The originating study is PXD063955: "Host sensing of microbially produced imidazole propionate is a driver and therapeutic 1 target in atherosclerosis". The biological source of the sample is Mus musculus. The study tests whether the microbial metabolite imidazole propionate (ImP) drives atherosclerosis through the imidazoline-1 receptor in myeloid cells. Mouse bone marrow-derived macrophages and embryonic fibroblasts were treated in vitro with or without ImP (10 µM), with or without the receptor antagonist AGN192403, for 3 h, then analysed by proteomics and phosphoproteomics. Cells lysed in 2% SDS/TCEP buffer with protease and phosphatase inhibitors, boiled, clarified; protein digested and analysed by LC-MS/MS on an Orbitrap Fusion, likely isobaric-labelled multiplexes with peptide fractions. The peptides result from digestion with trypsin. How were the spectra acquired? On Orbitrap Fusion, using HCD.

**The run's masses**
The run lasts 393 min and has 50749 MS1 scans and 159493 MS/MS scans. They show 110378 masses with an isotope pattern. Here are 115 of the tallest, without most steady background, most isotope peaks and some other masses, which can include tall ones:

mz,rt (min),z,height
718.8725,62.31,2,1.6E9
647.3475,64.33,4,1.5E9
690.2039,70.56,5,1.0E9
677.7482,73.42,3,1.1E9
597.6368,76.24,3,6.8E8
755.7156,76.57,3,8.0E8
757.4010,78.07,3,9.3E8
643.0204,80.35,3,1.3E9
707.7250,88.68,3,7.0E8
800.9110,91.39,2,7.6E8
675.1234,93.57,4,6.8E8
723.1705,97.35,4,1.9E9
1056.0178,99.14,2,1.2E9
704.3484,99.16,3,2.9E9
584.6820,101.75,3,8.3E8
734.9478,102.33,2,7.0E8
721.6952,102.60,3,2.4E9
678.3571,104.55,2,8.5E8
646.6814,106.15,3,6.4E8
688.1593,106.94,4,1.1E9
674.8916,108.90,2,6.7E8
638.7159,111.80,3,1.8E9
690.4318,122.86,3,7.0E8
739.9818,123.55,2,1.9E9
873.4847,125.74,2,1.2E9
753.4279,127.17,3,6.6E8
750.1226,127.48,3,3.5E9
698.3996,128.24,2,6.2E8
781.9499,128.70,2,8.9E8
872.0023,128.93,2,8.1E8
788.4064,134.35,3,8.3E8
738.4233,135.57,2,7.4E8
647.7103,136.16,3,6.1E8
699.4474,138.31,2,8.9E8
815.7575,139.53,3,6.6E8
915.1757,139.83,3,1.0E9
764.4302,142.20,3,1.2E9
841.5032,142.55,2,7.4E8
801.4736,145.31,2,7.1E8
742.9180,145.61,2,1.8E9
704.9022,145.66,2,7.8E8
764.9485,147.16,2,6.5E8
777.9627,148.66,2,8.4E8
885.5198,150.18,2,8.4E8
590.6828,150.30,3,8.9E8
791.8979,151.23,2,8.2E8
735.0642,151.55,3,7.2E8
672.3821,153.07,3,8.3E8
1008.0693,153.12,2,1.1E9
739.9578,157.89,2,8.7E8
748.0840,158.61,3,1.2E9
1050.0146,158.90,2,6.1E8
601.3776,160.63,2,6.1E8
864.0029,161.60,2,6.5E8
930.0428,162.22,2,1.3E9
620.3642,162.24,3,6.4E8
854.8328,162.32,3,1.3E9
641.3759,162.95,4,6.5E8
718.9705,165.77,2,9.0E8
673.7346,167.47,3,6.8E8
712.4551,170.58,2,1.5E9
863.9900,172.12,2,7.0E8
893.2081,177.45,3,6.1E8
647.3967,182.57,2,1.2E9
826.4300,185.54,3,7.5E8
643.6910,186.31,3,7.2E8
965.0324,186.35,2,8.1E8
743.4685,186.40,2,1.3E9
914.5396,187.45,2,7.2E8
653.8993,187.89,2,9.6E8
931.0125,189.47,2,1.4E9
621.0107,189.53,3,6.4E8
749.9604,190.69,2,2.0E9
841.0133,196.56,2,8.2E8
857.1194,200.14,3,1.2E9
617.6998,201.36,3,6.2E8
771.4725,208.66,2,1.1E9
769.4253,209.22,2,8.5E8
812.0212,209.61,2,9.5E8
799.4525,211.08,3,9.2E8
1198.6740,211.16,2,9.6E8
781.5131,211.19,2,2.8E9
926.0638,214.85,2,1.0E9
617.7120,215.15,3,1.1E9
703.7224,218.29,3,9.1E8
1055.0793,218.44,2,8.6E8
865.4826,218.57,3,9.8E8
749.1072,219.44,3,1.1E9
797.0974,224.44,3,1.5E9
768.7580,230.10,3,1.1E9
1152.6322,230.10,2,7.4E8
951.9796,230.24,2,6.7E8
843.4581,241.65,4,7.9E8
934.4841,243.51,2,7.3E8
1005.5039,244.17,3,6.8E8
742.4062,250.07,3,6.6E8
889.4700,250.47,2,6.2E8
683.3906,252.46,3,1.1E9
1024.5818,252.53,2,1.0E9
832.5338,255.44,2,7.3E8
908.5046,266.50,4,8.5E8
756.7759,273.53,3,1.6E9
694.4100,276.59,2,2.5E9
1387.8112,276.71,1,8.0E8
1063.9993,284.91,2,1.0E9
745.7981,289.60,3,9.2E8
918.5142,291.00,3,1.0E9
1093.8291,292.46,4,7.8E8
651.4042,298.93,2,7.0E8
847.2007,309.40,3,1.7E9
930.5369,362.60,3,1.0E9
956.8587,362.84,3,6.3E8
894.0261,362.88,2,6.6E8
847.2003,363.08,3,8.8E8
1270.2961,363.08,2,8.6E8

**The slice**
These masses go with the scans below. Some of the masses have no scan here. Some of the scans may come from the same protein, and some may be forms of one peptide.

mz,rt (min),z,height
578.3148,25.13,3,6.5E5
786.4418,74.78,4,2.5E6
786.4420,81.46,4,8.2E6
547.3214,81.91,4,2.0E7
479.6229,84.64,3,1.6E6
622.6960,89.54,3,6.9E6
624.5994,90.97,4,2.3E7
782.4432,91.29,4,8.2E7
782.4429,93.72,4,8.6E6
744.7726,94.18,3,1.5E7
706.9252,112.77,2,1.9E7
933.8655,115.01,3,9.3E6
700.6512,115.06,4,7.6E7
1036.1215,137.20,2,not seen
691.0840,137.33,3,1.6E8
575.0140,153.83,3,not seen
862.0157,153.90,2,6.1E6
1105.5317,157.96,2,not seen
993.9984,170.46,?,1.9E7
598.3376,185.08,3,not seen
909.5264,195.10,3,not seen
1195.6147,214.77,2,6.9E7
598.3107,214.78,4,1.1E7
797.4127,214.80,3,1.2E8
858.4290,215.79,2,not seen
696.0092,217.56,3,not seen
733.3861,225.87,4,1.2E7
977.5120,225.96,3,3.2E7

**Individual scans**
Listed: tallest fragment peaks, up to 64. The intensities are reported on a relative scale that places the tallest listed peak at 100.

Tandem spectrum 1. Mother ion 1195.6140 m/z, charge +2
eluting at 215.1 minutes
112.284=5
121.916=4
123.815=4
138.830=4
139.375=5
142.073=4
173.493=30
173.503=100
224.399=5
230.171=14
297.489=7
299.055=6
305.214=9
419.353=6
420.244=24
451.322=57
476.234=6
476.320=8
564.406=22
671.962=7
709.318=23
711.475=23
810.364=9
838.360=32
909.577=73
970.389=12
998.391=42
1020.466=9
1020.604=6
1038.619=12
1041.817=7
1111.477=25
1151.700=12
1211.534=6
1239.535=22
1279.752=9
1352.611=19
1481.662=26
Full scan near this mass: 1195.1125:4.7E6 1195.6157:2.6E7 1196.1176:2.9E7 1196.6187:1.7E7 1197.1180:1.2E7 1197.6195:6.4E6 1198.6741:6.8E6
Assignments: cleaved tag at 305.214 | b1 at 420.244 | y1 at 451.322 | y2 at 564.406 | b3 at 709.318 | y3 at 711.475 | a4 at 810.364 | b4 at 838.360 | y5 at 909.577 | b5 at 998.391 | y6-H2O at 1020.604 | y6 at 1038.619 | b6 at 1111.477 | y7 at 1151.700 | a7 at 1211.534 | b7 at 1239.535 | y8 at 1279.752 | b8 at 1352.611 | b9 at 1481.662
ID: [+304.2071]-DC[+57.0215]EEC[+57.0215]IQLEPTFIK[+304.2071] (confidence 99%)

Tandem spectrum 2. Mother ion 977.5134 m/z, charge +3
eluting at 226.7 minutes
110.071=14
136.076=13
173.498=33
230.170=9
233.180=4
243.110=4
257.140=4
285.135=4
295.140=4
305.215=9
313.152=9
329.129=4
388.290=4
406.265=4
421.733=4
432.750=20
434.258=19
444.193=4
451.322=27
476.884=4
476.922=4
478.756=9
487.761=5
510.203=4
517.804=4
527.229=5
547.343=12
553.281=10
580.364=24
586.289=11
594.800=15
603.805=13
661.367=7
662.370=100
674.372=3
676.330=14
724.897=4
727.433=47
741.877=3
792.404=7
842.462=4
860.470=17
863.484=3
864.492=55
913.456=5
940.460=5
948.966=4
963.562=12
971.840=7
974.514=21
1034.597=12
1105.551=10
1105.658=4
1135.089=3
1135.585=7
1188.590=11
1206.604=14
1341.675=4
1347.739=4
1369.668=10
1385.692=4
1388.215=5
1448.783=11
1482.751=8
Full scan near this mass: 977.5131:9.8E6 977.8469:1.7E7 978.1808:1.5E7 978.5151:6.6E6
Assignments: imm H at 110.071 | imm Y at 136.076 | int NQ at 243.110 | int HF-CO at 257.140 | int HF at 285.135 | int PTN-H2O at 295.140 | cleaved tag at 305.215 | int PTN at 313.152 | a1 at 406.265 | y4++ at 432.750 | b1 at 434.258 | int PTNM at 444.193 | y1 at 451.322 | int NMTY at 510.203 | y6++ at 517.804 | b2 at 547.343 | y2 at 580.364 | b3 at 662.370 | y9++ at 674.372 | y10++ at 724.897 | y3 at 727.433 | b5-H2O at 842.462 | b5 at 860.470 | y4 at 864.492 | y5 at 963.562 | prec-NH3+++ at 971.840 | b6 at 974.514 | y6 at 1034.597 | b7 at 1105.551 | y17++ at 1135.089 | y17++ M+1 at 1135.585 | b8-H2O at 1188.590 | b8 at 1206.604 | a9 at 1341.675 | y9 at 1347.739 | b9 at 1369.668 | y10 at 1448.783 | b10 at 1482.751
ID: [+304.2071]-ELDPTNMTYITNQAAVHFEK[+304.2071] (confidence 99%)

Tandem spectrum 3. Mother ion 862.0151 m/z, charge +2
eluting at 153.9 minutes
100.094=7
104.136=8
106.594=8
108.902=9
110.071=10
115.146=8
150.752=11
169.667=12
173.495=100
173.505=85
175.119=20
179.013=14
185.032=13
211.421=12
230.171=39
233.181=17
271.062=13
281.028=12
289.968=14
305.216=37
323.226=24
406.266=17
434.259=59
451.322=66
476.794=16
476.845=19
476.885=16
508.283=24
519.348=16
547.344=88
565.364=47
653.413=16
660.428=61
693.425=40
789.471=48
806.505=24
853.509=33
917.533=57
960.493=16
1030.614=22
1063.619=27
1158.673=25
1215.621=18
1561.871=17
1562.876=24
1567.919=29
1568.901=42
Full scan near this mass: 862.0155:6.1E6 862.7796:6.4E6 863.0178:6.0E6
Assignments: cleaved tag at 305.216 | a1 at 406.266 | b1 at 434.259 | y1 at 451.322 | a2 at 519.348 | b2 at 547.344 | y2 at 565.364 | b3 at 660.428 | y3 at 693.425 | b4 at 789.471 | y4 at 806.505 | prec-NH3++ at 853.509 | b5 at 917.533 | b6 at 1030.614 | y6 at 1063.619 | b7 at 1158.673
ID: [+304.2071]-ELIEQLQNK[+304.2071] (confidence 98%)

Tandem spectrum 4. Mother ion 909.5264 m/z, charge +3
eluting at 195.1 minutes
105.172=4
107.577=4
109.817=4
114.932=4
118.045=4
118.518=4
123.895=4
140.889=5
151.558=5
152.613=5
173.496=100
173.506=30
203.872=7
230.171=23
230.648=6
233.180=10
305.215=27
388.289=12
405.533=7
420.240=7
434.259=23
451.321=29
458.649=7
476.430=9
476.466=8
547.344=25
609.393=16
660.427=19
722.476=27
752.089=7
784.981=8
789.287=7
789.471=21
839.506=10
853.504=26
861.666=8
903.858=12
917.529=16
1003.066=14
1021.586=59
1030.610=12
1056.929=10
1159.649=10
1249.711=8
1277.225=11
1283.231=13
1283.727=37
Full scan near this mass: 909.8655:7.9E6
Against scan 3, this peptide measures about 1003.54 Da heavier. The peaks in common include scan 3's b1, b2, b3, b4, b5, b6 and y1.
Assignments: cleaved tag at 305.215 | b1 at 434.259 | y1 at 451.321 | b2 at 547.344 | y3 at 609.393 | b3 at 660.427 | y4 at 722.476 | b4 at 789.471 | b9++ at 853.504 | prec-NH3+++ at 903.858 | b5 at 917.529 | b12++ at 1003.066 | y7 at 1021.586 | b6 at 1030.610 | b7 at 1159.649
ID: [+304.2071]-ELIEQLQ[+0.9840]NK[+304.2071]PSDLGTK[+304.2071] (confidence 85%); or [+304.2071]-ELIEQLQN[+0.9840]K[+304.2071]PSDLGTK[+304.2071] (confidence 15%)
The peaks do not settle the modification site.

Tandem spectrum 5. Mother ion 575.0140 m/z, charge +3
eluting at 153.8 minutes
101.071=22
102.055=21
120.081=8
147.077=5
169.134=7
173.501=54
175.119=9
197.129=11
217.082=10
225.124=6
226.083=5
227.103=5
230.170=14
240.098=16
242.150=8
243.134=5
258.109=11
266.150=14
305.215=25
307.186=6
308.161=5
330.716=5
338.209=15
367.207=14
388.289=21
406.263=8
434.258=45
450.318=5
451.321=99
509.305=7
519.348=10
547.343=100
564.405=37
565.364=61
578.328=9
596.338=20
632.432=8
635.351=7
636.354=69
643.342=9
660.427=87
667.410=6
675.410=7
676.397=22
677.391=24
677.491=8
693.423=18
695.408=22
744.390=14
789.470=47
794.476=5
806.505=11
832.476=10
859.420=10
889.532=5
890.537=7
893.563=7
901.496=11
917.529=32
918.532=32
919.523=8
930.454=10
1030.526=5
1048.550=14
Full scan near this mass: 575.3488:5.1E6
The same neutral mass as scan 3, at another charge and at about the same time. The peaks in common include scan 3's b2, b3, b4, b5, y1, y2, y3 and y4.
Assignments: imm Q at 101.071 | imm E at 102.055 | int IE-H2O at 225.124 | int EQ-H2O at 240.098 | int QL at 242.150 | int IE at 243.134 | int EQ at 258.109 | cleaved tag at 305.215 | a1 at 406.263 | b1 at 434.258 | y1 at 451.321 | a2 at 519.348 | b2 at 547.343 | y2 at 565.364 | a3 at 632.432 | b3 at 660.427 | y3-H2O at 675.410 | y3-NH3 at 676.397 | y3 at 693.423 | b4 at 789.470 | y4 at 806.505 | a5 at 889.532 | b5 at 917.529 | b5 M+1 at 918.532
ID: [+304.2071]-ELIEQLQNK[+304.2071] (confidence 98%)
Apparently also in the isolation window: [+304.2071]-TTEPVSELLK[+304.2071] (3+, m/z 575.68): y2 at 564.405 | b3 at 636.354 | y3 at 677.491 | b5 at 832.476 | y5 at 893.563 | b7 at 1048.550

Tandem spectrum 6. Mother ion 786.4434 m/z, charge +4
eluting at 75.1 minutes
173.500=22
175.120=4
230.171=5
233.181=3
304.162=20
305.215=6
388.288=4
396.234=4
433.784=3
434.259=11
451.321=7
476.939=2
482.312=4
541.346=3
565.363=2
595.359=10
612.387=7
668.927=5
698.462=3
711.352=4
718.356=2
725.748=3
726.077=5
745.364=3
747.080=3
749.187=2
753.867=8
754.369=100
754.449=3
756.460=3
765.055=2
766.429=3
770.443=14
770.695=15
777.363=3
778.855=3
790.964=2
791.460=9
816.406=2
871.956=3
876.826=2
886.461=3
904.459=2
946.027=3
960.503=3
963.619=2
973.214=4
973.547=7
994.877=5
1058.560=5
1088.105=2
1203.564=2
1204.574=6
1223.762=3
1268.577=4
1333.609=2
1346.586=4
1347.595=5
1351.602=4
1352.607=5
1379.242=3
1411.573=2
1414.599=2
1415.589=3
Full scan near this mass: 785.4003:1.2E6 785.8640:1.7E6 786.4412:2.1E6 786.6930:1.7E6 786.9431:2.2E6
Assignments: cleaved tag at 305.215 | b1 at 434.259 | y1 at 451.321 | b3++ at 482.312 | b5++ at 595.359 | y5++ at 612.387 | y6++ at 668.927 | prec-CH4SO++++ at 770.443 | prec-CH4SO++++ M+1 at 770.695 | y8++ at 790.964 | b11++ at 960.503 | b3 at 963.619 | y5 at 1223.762
ID: [+304.2071]-EPK[+304.2071]PEPM[+15.9949]EEDLPENK[+304.2071]K[+304.2071] (confidence 90%)

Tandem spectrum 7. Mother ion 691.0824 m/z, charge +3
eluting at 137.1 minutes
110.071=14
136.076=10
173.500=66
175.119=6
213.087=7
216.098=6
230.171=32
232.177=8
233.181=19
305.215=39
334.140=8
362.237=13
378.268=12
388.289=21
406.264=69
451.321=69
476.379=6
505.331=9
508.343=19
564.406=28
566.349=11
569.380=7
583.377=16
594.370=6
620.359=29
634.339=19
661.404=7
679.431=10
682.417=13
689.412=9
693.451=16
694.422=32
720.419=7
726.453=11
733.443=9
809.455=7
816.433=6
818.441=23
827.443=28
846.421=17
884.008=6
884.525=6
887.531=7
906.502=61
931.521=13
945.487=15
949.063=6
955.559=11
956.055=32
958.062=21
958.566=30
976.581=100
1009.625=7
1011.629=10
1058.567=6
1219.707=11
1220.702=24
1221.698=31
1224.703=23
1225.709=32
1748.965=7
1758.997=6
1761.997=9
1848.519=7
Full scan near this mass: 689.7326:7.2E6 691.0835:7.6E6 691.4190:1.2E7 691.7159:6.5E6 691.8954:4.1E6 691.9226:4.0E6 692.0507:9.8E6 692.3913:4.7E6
Assignments: cleaved tag at 305.215 | a1 at 378.268 | b1 at 406.264 | y1 at 451.321 | b2 at 505.331 | y2 at 508.343 | b5++ at 583.377 | b3 at 620.359 | b7++ at 689.412 | y3 at 694.422 | y7++ at 726.453 | b4 at 733.443 | y4 at 809.455 | y5 at 906.502
ID: [+304.2071]-TVDLK[+304.2071]PDWGK[+304.2071] (confidence 99%)

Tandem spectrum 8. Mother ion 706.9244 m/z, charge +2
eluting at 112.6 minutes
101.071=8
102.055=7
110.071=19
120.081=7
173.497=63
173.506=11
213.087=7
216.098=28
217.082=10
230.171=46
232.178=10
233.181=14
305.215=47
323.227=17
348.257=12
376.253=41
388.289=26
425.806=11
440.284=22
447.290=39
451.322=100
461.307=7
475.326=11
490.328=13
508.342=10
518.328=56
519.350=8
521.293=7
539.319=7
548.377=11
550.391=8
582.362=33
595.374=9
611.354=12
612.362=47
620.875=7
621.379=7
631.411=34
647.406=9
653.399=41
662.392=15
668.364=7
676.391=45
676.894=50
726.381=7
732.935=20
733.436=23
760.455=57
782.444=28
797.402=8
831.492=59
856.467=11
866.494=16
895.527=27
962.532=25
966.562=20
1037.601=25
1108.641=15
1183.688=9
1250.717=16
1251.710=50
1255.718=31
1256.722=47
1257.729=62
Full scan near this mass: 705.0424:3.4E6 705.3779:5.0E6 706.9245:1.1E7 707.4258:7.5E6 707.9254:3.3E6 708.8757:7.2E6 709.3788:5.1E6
Assignments: imm E at 102.055 | cleaved tag at 305.215 | a1 at 348.257 | b1 at 376.253 | b2 at 447.290 | y1 at 451.322 | a3 at 490.328 | b3 at 518.328 | y2 at 582.362 | b4 at 631.411 | y3 at 653.399 | b5 at 760.455 | y4 at 782.444 | b6 at 831.492 | y5 at 895.527 | b7 at 962.532 | y6 at 966.562 | y7 at 1037.601
ID: [+304.2071]-AAALEAMK[+304.2071] (confidence 99%)

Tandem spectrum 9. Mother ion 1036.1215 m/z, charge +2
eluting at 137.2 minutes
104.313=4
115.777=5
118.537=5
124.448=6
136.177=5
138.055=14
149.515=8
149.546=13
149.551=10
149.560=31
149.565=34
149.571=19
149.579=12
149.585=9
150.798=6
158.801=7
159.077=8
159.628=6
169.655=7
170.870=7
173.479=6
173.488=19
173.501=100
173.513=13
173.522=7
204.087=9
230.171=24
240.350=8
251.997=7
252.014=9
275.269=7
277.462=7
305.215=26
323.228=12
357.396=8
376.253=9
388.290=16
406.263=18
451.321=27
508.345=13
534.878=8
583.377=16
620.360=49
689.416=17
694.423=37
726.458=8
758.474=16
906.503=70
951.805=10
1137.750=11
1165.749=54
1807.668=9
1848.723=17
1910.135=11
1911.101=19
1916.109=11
Same neutral mass as scan 7, at another charge and at about the same time. Recurring here: that scan's b1, b3, b5++, b7++, y1, y2, y3 and y5.
Assignments: cleaved tag at 305.215 | b1 at 406.263 | y1 at 451.321 | y2 at 508.345 | b5++ at 583.377 | b3 at 620.360 | b7++ at 689.416 | y3 at 694.423 | int DLK[+304.2071]P at 758.474 | y5 at 906.503 | a5 at 1137.750 | b5 at 1165.749
ID: [+304.2071]-TVDLK[+304.2071]PDWGK[+304.2071] (confidence 99%)

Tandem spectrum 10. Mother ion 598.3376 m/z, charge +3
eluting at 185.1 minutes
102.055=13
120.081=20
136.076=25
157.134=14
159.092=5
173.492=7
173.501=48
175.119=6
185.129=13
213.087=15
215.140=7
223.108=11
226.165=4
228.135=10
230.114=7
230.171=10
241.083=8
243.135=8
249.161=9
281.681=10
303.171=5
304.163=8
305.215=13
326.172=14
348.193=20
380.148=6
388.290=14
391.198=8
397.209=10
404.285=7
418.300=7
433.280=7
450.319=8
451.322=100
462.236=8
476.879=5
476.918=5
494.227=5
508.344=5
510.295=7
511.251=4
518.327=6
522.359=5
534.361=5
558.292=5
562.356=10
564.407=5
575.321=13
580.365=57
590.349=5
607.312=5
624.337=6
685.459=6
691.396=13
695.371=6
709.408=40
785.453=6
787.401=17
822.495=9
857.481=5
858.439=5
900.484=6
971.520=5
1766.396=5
Assignments: imm E at 102.055 | imm Y at 136.076 | a2 at 157.134 | b2 at 185.129 | int PD at 213.087 | int LE-CO at 215.140 | y1++ at 226.165 | int IN at 228.135 | int LE at 243.135 | y2-H2O++ at 281.681 | cleaved tag at 305.215 | int PDL at 326.172 | b3 at 348.193 | int YIN at 391.198 | int PDLA at 397.209 | y1 at 451.322 | int AYIN at 462.236 | int PDLAL at 510.295 | b5-NH3 at 558.292 | y2-H2O at 562.356 | b5 at 575.321 | y2 at 580.365 | y3-H2O at 691.396 | y3 at 709.408 | b7 at 787.401 | y4 at 822.495 | b8 at 900.484 | b9 at 971.520
ID: LAYINPDLALEEK[+304.2071] (confidence 99%)

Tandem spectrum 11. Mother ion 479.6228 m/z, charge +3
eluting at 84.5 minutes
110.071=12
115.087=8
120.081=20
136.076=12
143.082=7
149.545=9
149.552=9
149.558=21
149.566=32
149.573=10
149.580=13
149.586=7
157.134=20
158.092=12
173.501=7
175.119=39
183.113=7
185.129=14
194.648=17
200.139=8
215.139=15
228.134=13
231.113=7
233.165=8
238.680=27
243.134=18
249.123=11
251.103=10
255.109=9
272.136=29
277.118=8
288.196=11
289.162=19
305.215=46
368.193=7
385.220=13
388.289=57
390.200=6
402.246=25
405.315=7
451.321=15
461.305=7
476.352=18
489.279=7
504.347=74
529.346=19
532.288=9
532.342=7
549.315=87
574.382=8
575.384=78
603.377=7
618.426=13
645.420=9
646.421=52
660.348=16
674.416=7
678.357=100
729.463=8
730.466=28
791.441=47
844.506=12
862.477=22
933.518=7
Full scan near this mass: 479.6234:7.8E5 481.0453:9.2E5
Assignments: int AA-CO at 115.087 | imm F at 120.081 | int AA at 143.082 | int AL-CO at 157.134 | y1-NH3 at 158.092 | y1 at 175.119 | int AL at 185.129 | int LN-CO at 200.139 | int LE-CO at 215.139 | int LN at 228.134 | int LE at 243.134 | int EF-CO at 249.123 | y2-NH3 at 272.136 | int EF at 277.118 | b3++ at 288.196 | y2 at 289.162 | cleaved tag at 305.215 | y3-NH3 at 385.220 | int LEF at 390.200 | y3 at 402.246 | a1 at 405.315 | a2 at 476.352 | b2 at 504.347 | y4-NH3 at 532.288 | y4 at 549.315 | b3 at 575.384 | a4 at 618.426 | b4 at 646.421 | y5-H2O at 660.348 | y5 at 678.357 | y6 at 791.441 | y7 at 862.477 | y8 at 933.518
ID: K[+304.2071]AAALEFLNR (confidence 85%); or [+304.2071]-KAAALEFLNR (confidence 10%)
The peaks do not settle the modification site.

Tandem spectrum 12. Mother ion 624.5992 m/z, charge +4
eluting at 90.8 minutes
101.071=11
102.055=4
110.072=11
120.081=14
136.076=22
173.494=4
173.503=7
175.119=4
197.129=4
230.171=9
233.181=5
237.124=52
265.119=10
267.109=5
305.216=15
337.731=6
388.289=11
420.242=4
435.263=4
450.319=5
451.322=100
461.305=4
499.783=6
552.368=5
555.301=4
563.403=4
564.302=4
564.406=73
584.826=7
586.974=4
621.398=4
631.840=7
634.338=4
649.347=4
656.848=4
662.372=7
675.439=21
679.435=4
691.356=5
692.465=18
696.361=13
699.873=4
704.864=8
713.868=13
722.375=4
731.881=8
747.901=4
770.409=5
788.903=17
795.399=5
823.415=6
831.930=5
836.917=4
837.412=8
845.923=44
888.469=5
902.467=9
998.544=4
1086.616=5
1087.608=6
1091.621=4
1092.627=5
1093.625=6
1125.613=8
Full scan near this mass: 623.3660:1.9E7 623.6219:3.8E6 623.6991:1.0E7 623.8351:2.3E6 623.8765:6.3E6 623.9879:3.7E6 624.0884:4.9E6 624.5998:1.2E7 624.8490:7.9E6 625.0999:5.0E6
Assignments: imm Q at 101.071 | imm E at 102.055 | imm H at 110.072 | imm Y at 136.076 | a2 at 237.124 | b2 at 265.119 | int HE at 267.109 | cleaved tag at 305.216 | y1 at 451.322 | y2 at 564.406 | b8++ at 631.840 | y3-NH3 at 675.439 | y3 at 692.465 | b9++ at 696.361 | b10++ at 731.881 | b11++ at 788.903 | b12-H2O++ at 836.917 | b12-NH3++ at 837.412 | b12++ at 845.923 | b13++ at 902.467 | b7 at 1125.613
ID: TYEEGLK[+304.2071]HEANNLQLK[+304.2071] (confidence 99%)

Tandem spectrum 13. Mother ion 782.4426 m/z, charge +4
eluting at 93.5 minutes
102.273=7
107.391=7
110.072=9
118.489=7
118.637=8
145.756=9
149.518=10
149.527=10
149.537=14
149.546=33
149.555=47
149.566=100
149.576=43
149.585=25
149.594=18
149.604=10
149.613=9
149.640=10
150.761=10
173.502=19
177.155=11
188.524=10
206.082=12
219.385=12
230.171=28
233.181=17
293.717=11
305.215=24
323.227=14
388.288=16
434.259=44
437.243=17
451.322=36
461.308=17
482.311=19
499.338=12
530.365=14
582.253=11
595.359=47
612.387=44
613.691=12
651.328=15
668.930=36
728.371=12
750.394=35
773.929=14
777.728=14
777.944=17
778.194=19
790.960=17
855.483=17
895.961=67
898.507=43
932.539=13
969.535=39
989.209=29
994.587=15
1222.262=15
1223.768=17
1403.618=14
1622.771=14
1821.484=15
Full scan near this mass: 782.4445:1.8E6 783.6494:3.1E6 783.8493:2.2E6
Relative to scan 6, the neutral mass is about 16.00 Da lighter. Recurring here: scan 6's b1, b3++, b5++, y1, y5, y5++, y6++ and y8++.
Assignments: cleaved tag at 305.215 | b1 at 434.259 | y1 at 451.322 | b3++ at 482.311 | y3++ at 499.338 | b5++ at 595.359 | y5++ at 612.387 | y6++ at 668.930 | b8++ at 773.929 | prec-H2O++++ at 777.944 | prec-NH3++++ at 778.194 | y8++ at 790.960 | y9++ at 855.483 | b10++ at 895.961 | y15+++ at 898.507 | y11++ at 969.535 | y5 at 1223.768
ID: [+304.2071]-EPK[+304.2071]PEPMEEDLPENK[+304.2071]K[+304.2071] (confidence 99%)

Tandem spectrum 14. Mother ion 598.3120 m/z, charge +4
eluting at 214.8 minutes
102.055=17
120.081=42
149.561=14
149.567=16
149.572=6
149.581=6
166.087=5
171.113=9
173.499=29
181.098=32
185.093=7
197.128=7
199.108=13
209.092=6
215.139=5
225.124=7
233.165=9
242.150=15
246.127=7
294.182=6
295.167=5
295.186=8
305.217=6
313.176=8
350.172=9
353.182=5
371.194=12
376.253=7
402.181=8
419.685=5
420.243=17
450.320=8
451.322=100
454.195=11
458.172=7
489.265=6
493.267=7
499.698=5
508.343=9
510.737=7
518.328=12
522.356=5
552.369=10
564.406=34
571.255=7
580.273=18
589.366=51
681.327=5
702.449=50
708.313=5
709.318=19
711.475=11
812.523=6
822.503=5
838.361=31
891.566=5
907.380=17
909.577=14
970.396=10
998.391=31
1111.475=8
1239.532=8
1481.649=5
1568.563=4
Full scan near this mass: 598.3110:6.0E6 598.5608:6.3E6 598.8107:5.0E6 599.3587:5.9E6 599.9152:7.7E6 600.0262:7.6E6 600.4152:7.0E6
Same neutral mass as scan 1, at another charge and at about the same time. Shared peaks include that scan's b5, b6, b7, b9, y1, y2, y3 and y5.
Assignments: imm E at 102.055 | imm F at 120.081 | int PT-CO at 171.113 | int PT-H2O at 181.098 | int PT at 199.108 | int IQ at 242.150 | cleaved tag at 305.217 | int QLE-H2O at 353.182 | int QLE at 371.194 | int C[+57.0215]IQ at 402.181 | b1 at 420.243 | y1 at 451.322 | y2 at 564.406 | b2 at 580.273 | a3 at 681.327 | b3 at 709.318 | y3 at 711.475 | y4 at 812.523 | b4 at 838.361 | y5-H2O at 891.566 | y5 at 909.577 | a5 at 970.396 | b5 at 998.391 | b6 at 1111.475 | b7 at 1239.532 | b9 at 1481.649
ID: [+304.2071]-DC[+57.0215]EEC[+57.0215]IQLEPTFIK[+304.2071] (confidence 99%)

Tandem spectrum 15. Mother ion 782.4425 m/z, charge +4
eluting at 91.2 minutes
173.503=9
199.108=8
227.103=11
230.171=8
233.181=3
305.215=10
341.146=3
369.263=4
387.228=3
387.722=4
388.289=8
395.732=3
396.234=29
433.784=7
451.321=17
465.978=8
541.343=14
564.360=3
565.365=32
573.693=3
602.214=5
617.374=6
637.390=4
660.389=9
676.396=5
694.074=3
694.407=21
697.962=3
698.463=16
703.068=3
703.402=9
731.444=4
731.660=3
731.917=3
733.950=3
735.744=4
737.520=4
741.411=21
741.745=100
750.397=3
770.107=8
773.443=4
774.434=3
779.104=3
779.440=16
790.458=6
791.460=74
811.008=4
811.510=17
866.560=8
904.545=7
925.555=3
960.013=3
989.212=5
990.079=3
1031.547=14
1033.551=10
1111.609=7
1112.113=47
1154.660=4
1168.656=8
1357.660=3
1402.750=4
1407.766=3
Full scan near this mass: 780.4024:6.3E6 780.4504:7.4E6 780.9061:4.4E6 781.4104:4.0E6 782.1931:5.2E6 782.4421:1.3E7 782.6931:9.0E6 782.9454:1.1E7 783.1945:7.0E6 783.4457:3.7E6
Assignments: int EP-CO at 199.108 | int EP at 227.103 | cleaved tag at 305.215 | int PEN at 341.146 | b1++ at 369.263 | y4-H2O++ at 387.228 | y4-NH3++ at 387.722 | y4++ at 396.234 | b2++ at 433.784 | y1 at 451.321 | b4+++ at 465.978 | b6+++ at 541.343 | y2 at 565.365 | b7+++ at 573.693 | int PMEED at 602.214 | b8+++ at 617.374 | b9+++ at 660.389 | y3-H2O at 676.396 | y3 at 694.407 | b4++ at 698.463 | b10+++ at 703.402 | b1 at 737.520 | b11+++ at 741.745 | y4-H2O at 773.443 | y4-NH3 at 774.434 | b12+++ at 779.440 | y4 at 791.460 | b6++ at 811.510 | b2 at 866.560 | y5 at 904.545 | b8++ at 925.555 | b9++ at 990.079 | b11++ at 1112.113 | b12++ at 1168.656
ID: [+304.2071]-K[+304.2071]EPK[+304.2071]PEPMEEDLPENK[+304.2071] (confidence 99%)

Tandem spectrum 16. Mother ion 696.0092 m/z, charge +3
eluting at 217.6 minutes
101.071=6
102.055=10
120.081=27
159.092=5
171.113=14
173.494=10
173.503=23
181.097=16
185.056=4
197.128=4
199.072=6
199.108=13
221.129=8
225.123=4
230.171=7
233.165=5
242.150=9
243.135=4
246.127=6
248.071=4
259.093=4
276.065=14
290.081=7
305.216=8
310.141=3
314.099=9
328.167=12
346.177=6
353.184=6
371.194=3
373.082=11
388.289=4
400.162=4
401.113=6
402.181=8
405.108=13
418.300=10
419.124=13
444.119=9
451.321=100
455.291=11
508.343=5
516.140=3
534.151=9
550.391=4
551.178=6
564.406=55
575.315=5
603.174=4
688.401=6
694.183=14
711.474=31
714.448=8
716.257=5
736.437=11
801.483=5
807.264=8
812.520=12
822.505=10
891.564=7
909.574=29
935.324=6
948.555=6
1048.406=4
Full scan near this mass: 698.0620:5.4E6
Relative to scan 1, the neutral mass is about 304.21 Da lighter. The peaks in common include that scan's y1, y2, y3 and y5. Shifted by that mass: that scan's b3 to 405.108, b4 to 534.151, b5 to 694.183, b6 to 807.264, b7 to 935.324.
Assignments: imm Q at 101.071 | imm E at 102.055 | imm F at 120.081 | int PT-CO at 171.113 | int PT-H2O at 181.097 | int PT at 199.108 | int LE-H2O at 225.123 | int IQ at 242.150 | int LE at 243.135 | a2 at 248.071 | int EE at 259.093 | b2 at 276.065 | int C[+57.0215]E at 290.081 | cleaved tag at 305.216 | int PTF-H2O at 328.167 | int PTF at 346.177 | int QLE-H2O at 353.184 | int QLE at 371.194 | int C[+57.0215]EE-H2O at 401.113 | int C[+57.0215]IQ at 402.181 | b3 at 405.108 | int C[+57.0215]EE at 419.124 | y1 at 451.321 | y5++ at 455.291 | b4-H2O at 516.140 | b4 at 534.151 | y2 at 564.406 | b5 at 694.183 | y3 at 711.474 | b6 at 807.264 | y4 at 812.520 | y5-H2O at 891.564 | y5 at 909.574 | b7 at 935.324 | b8 at 1048.406
ID: DC[+57.0215]EEC[+57.0215]IQLEPTFIK[+304.2071] (confidence 99%)

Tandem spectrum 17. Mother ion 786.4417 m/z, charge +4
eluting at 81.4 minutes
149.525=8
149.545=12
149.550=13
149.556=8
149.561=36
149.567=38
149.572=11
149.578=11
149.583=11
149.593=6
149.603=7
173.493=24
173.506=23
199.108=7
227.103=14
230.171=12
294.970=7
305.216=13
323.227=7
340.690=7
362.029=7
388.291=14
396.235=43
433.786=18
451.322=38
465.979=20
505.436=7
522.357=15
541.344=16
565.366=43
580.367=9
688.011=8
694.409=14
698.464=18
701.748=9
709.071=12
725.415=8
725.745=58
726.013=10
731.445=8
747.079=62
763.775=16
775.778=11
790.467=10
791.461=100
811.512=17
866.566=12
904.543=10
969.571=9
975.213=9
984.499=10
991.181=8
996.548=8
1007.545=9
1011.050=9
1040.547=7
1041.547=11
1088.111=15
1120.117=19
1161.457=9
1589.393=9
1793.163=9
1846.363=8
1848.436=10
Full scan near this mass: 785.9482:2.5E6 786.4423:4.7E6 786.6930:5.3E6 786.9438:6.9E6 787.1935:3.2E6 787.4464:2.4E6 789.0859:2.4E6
Against scan 15, this peptide measures about 16.00 Da heavier. The peaks in common include that scan's b6++, b6+++, y1, y2, y3, y4, y4++ and y5. Shifted by that mass, divided by the ion's charge: scan 15's b11++ to 1120.117, b11+++ to 747.079.
Assignments: int EP-CO at 199.108 | int EP at 227.103 | cleaved tag at 305.216 | y4++ at 396.235 | b2++ at 433.786 | y1 at 451.322 | b4+++ at 465.979 | b6+++ at 541.344 | y2 at 565.366 | y3 at 694.409 | b4++ at 698.464 | b11+++ at 747.079 | y4 at 791.461 | b6++ at 811.512 | b2 at 866.566 | y5 at 904.543 | b11++ at 1120.117
ID: [+304.2071]-K[+304.2071]EPK[+304.2071]PEPM[+15.9949]EEDLPENK[+304.2071] (confidence 99%)

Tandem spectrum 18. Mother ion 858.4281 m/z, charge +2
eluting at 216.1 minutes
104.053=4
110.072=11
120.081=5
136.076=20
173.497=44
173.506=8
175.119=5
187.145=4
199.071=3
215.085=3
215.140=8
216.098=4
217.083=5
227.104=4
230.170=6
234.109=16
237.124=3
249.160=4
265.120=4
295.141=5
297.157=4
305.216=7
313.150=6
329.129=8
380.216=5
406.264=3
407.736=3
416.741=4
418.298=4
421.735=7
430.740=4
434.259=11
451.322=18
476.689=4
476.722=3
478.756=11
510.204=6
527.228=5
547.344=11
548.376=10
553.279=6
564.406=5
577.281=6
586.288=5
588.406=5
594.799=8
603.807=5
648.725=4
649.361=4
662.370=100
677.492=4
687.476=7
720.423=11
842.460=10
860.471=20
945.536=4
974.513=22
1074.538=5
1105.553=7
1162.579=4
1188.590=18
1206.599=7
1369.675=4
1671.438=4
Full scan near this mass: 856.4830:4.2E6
Compared with scan 2, the neutral mass is about 1214.68 Da lighter. Shared peaks include scan 2's b1, b2, b3, b5, b6, b7, b8 and b9. Moved by the same mass: that scan's y10 to 234.109 (y2 here).
Assignments: imm M at 104.053 | imm Y at 136.076 | int IT-CO at 187.145 | int IT at 215.140 | y2-H2O at 216.098 | y2-NH3 at 217.083 | y2 at 234.109 | int TY-CO at 237.124 | int TY at 265.120 | int PTN-H2O at 295.141 | cleaved tag at 305.216 | int PTN at 313.150 | a1 at 406.264 | b1 at 434.259 | int NMTY at 510.204 | b2 at 547.344 | b3 at 662.370 | b5-H2O at 842.460 | b5 at 860.471 | b6 at 974.513 | b7 at 1105.553 | b8-H2O at 1188.590 | b8 at 1206.599 | b9 at 1369.675
ID: [+304.2071]-ELDPTNMTYITN (confidence 99%)

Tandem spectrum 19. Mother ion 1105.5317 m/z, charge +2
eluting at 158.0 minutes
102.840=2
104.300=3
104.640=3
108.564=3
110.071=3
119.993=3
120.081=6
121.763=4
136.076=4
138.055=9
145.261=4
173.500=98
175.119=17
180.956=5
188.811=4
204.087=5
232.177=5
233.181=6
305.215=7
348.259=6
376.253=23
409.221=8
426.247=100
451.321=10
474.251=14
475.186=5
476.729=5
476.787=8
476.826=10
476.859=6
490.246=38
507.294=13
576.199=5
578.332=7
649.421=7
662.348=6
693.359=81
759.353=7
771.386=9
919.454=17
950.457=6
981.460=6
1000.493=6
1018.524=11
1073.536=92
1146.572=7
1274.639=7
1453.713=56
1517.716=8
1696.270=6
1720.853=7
Assignments: y1 at 175.119 | cleaved tag at 305.215 | a1 at 348.259 | b1 at 376.253 | y4-CH4SO at 426.247 | y4 at 490.246 | b2 at 507.294 | b3 at 578.332 | b4 at 693.359 | y7-CH4SO at 759.353 | b6 at 919.454 | y9-CH4SO at 1000.493 | b7 at 1018.524 | prec-CH4SO++ at 1073.536 | b8 at 1146.572 | b9 at 1274.639 | y13-CH4SO at 1453.713 | y13 at 1517.716
ID: [+304.2071]-AMADPEVQQIMSDPAM[+15.9949]R (confidence 85%); or [+304.2071]-AMADPEVQQIM[+15.9949]SDPAMR (confidence 10%)
The peaks do not settle the modification site.

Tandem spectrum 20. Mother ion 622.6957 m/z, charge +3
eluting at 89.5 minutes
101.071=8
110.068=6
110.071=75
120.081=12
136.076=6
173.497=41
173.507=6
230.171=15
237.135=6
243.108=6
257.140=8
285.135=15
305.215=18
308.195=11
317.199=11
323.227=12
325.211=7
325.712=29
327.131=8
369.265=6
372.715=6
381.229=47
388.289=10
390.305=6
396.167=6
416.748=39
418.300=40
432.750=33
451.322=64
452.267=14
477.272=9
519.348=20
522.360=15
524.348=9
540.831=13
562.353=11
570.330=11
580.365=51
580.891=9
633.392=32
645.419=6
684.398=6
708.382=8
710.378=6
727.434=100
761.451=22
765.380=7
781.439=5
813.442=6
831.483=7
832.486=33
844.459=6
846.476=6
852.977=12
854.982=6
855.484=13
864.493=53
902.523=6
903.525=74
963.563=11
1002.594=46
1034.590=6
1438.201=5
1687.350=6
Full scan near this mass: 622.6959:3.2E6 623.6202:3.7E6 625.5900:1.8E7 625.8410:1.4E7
Compared with scan 2, the neutral mass is about 1064.45 Da lighter. Recurring here: that scan's y1, y2, y3, y4, y4++, y5 and y6. Moved by the same mass: that scan's b10 to 418.300 (b1 here).
Assignments: imm Q at 101.071 | imm H at 110.071 | imm F at 120.081 | int VH at 237.135 | int NQ at 243.108 | int HF-CO at 257.140 | int HF at 285.135 | cleaved tag at 305.215 | a1 at 390.305 | b1 at 418.300 | y4++ at 432.750 | y1 at 451.322 | b2 at 519.348 | y2-H2O at 562.353 | b8++ at 570.330 | y2 at 580.365 | b3 at 633.392 | b10++ at 708.382 | y3 at 727.434 | b4 at 761.451 | b5 at 832.486 | y4-H2O at 846.476 | y4 at 864.493 | b6 at 903.525 | y5 at 963.563 | b7 at 1002.594 | y6 at 1034.590
ID: [+304.2071]-ITNQAAVHFEK[+304.2071] (confidence 99%)

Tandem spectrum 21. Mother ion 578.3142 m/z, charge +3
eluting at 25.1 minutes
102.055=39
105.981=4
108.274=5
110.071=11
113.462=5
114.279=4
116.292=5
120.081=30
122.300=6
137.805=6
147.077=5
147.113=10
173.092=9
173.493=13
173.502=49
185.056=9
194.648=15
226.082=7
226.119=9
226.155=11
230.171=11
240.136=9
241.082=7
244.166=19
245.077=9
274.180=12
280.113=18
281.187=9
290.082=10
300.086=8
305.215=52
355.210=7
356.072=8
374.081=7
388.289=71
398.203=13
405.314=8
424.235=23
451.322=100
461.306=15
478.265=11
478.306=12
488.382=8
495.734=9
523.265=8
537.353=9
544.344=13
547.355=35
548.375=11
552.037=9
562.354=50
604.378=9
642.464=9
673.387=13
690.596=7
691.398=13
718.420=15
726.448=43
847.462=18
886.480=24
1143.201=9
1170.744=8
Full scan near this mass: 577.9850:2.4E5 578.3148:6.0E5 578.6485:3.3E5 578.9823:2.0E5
Assignments: imm E at 102.055 | imm F at 120.081 | b2++ at 274.180 | cleaved tag at 305.215 | b5++ at 424.235 | y1 at 451.322 | b6-NH3++ at 495.734 | b2 at 547.355 | y2-NH3 at 562.354 | b3 at 604.378 | b4 at 718.420 | y3 at 726.448 | b5 at 847.462 | y4 at 886.480
ID: NK[+304.2071]GNEC[+57.0215]FQK[+304.2071] (confidence 99%)

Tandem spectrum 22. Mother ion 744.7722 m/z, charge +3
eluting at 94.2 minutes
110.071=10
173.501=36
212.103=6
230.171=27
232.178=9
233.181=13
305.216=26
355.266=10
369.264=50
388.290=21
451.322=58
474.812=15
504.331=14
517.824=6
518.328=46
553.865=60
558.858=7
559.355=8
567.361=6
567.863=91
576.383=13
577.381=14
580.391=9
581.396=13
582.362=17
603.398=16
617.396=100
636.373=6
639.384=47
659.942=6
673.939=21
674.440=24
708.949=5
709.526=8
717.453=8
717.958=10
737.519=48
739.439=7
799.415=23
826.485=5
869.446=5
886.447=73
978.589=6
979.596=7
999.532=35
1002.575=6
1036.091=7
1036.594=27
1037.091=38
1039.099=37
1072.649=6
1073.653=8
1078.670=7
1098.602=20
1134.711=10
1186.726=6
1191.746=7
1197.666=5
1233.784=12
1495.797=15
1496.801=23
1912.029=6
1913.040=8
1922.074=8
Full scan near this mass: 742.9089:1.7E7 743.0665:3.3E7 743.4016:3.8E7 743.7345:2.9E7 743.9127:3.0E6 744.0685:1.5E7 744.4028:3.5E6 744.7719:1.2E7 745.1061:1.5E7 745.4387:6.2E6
Assignments: int PN at 212.103 | cleaved tag at 305.216 | b1++ at 369.264 | y1 at 451.322 | b3++ at 474.812 | b4++ at 518.328 | b5-H2O++ at 558.858 | b5-H2O++ M+1 at 559.355 | b5++ at 567.863 | y2 at 582.362 | b6++ at 617.396 | y3 at 639.384 | b7++ at 673.939 | b7++ M+1 at 674.440 | a1 at 709.526 | b8++ at 717.453 | b8++ M+1 at 717.958 | b1 at 737.519 | y4 at 799.415 | y5 at 886.447 | y6 at 999.532 | y7 at 1098.602 | b5 at 1134.711 | y8 at 1197.666 | b6 at 1233.784 | y11 at 1495.797 | y11 M+1 at 1496.801
ID: [+304.2071]-K[+304.2071]PNSVVISC[+57.0215]GMK[+304.2071] (confidence 99%)

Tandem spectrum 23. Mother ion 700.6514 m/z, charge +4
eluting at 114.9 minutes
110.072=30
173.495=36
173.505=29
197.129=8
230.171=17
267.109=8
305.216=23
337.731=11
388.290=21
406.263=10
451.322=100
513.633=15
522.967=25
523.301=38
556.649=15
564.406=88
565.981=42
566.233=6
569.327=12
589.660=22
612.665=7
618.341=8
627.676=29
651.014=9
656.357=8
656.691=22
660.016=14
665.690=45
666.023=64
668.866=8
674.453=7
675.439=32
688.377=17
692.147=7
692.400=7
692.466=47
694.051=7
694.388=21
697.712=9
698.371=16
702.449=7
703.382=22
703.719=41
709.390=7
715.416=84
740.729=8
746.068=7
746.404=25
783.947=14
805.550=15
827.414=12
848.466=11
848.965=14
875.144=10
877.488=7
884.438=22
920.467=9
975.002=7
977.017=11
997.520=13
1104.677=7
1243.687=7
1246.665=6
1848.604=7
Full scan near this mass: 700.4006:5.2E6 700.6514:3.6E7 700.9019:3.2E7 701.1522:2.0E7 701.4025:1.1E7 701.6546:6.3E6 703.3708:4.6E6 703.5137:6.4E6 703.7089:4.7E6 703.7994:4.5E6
Compared with scan 12, the neutral mass is about 304.21 Da heavier. The peaks in common include that scan's y1, y2 and y3. Moved by the same mass, divided by the ion's charge: that scan's b2 to 569.327, b8++ to 783.947, b9++ to 848.466.
Assignments: imm H at 110.072 | int HE at 267.109 | cleaved tag at 305.216 | b1 at 406.263 | y1 at 451.322 | b8+++ at 522.967 | b8+++ M+1 at 523.301 | y2 at 564.406 | b9+++ at 565.981 | b2 at 569.327 | b10+++ at 589.660 | b11+++ at 627.676 | b12+++ at 665.690 | b12+++ M+1 at 666.023 | y3-H2O at 674.453 | y3-NH3 at 675.439 | y3 at 692.466 | b3 at 698.371 | b13+++ at 703.382 | b13+++ M+1 at 703.719 | b7++ at 715.416 | b14+++ at 746.068 | b8++ at 783.947 | y4 at 805.550 | b4 at 827.414 | b9++ at 848.466 | b9++ M+1 at 848.965 | b5 at 884.438 | b6 at 997.520 | y7 at 1104.677
ID: [+304.2071]-TYEEGLK[+304.2071]HEANNLQLK[+304.2071] (confidence 99%)

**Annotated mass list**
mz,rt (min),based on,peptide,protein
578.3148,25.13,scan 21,NK[+304.2071]GNEC[+57.0215]FQK[+304.2071],Stip1
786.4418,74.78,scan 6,[+304.2071]-EPK[+304.2071]PEPM[+15.9949]EEDLPENK[+304.2071]K[+304.2071],Stip1
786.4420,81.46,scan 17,[+304.2071]-K[+304.2071]EPK[+304.2071]PEPM[+15.9949]EEDLPENK[+304.2071],Stip1
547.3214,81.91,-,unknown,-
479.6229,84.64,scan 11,K[+304.2071]AAALEFLNR (site uncertain),Stip1
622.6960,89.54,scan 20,[+304.2071]-ITNQAAVHFEK[+304.2071],Stip1
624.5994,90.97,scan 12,TYEEGLK[+304.2071]HEANNLQLK[+304.2071],Stip1
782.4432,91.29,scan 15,[+304.2071]-K[+304.2071]EPK[+304.2071]PEPMEEDLPENK[+304.2071],Stip1
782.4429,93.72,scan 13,[+304.2071]-EPK[+304.2071]PEPMEEDLPENK[+304.2071]K[+304.2071],Stip1
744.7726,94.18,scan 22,[+304.2071]-K[+304.2071]PNSVVISC[+57.0215]GMK[+304.2071],Drg2
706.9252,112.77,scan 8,[+304.2071]-AAALEAMK[+304.2071],Stip1
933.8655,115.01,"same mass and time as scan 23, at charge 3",[+304.2071]-TYEEGLK[+304.2071]HEANNLQLK[+304.2071],Stip1
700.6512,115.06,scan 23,[+304.2071]-TYEEGLK[+304.2071]HEANNLQLK[+304.2071],Stip1
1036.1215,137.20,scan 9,[+304.2071]-TVDLK[+304.2071]PDWGK[+304.2071],Stip1
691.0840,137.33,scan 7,[+304.2071]-TVDLK[+304.2071]PDWGK[+304.2071],Stip1
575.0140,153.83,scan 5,[+304.2071]-ELIEQLQNK[+304.2071],Stip1 (or a close relative)
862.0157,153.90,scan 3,[+304.2071]-ELIEQLQNK[+304.2071],Stip1 (or a close relative)
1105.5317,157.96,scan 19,[+304.2071]-AMADPEVQQIMSDPAM[+15.9949]R (site uncertain),Stip1
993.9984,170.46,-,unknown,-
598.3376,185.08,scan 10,LAYINPDLALEEK[+304.2071],Stip1
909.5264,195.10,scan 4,[+304.2071]-ELIEQLQ[+0.9840]NK[+304.2071]PSDLGTK[+304.2071] (site uncertain),Stip1
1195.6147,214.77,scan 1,[+304.2071]-DC[+57.0215]EEC[+57.0215]IQLEPTFIK[+304.2071],Stip1
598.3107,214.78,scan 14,[+304.2071]-DC[+57.0215]EEC[+57.0215]IQLEPTFIK[+304.2071],Stip1
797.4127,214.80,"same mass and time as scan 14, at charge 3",[+304.2071]-DC[+57.0215]EEC[+57.0215]IQLEPTFIK[+304.2071],Stip1
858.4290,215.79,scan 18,[+304.2071]-ELDPTNMTYITN,Stip1
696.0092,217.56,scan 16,DC[+57.0215]EEC[+57.0215]IQLEPTFIK[+304.2071],Stip1
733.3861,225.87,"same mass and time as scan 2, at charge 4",[+304.2071]-ELDPTNMTYITNQAAVHFEK[+304.2071],Stip1
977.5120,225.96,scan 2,[+304.2071]-ELDPTNMTYITNQAAVHFEK[+304.2071],Stip1

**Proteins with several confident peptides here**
- Scans 1, 2, 3, 4, 5, 6, 7, 8, 9, 10, 11, 12, 13, 14, 15, 16, 17, 18, 19, 20, 21 and 23: 15 peptides of Stress-induced-phosphoprotein 1 (Stip1, Q60864). These scans cover residues 64-73, 78-87, 94-109, 154-169, 207-223, 253-272, 352-373, 416-429, 435-442 and 489-505 of its 543 residues. 1 of the peptides could also come from a close relative.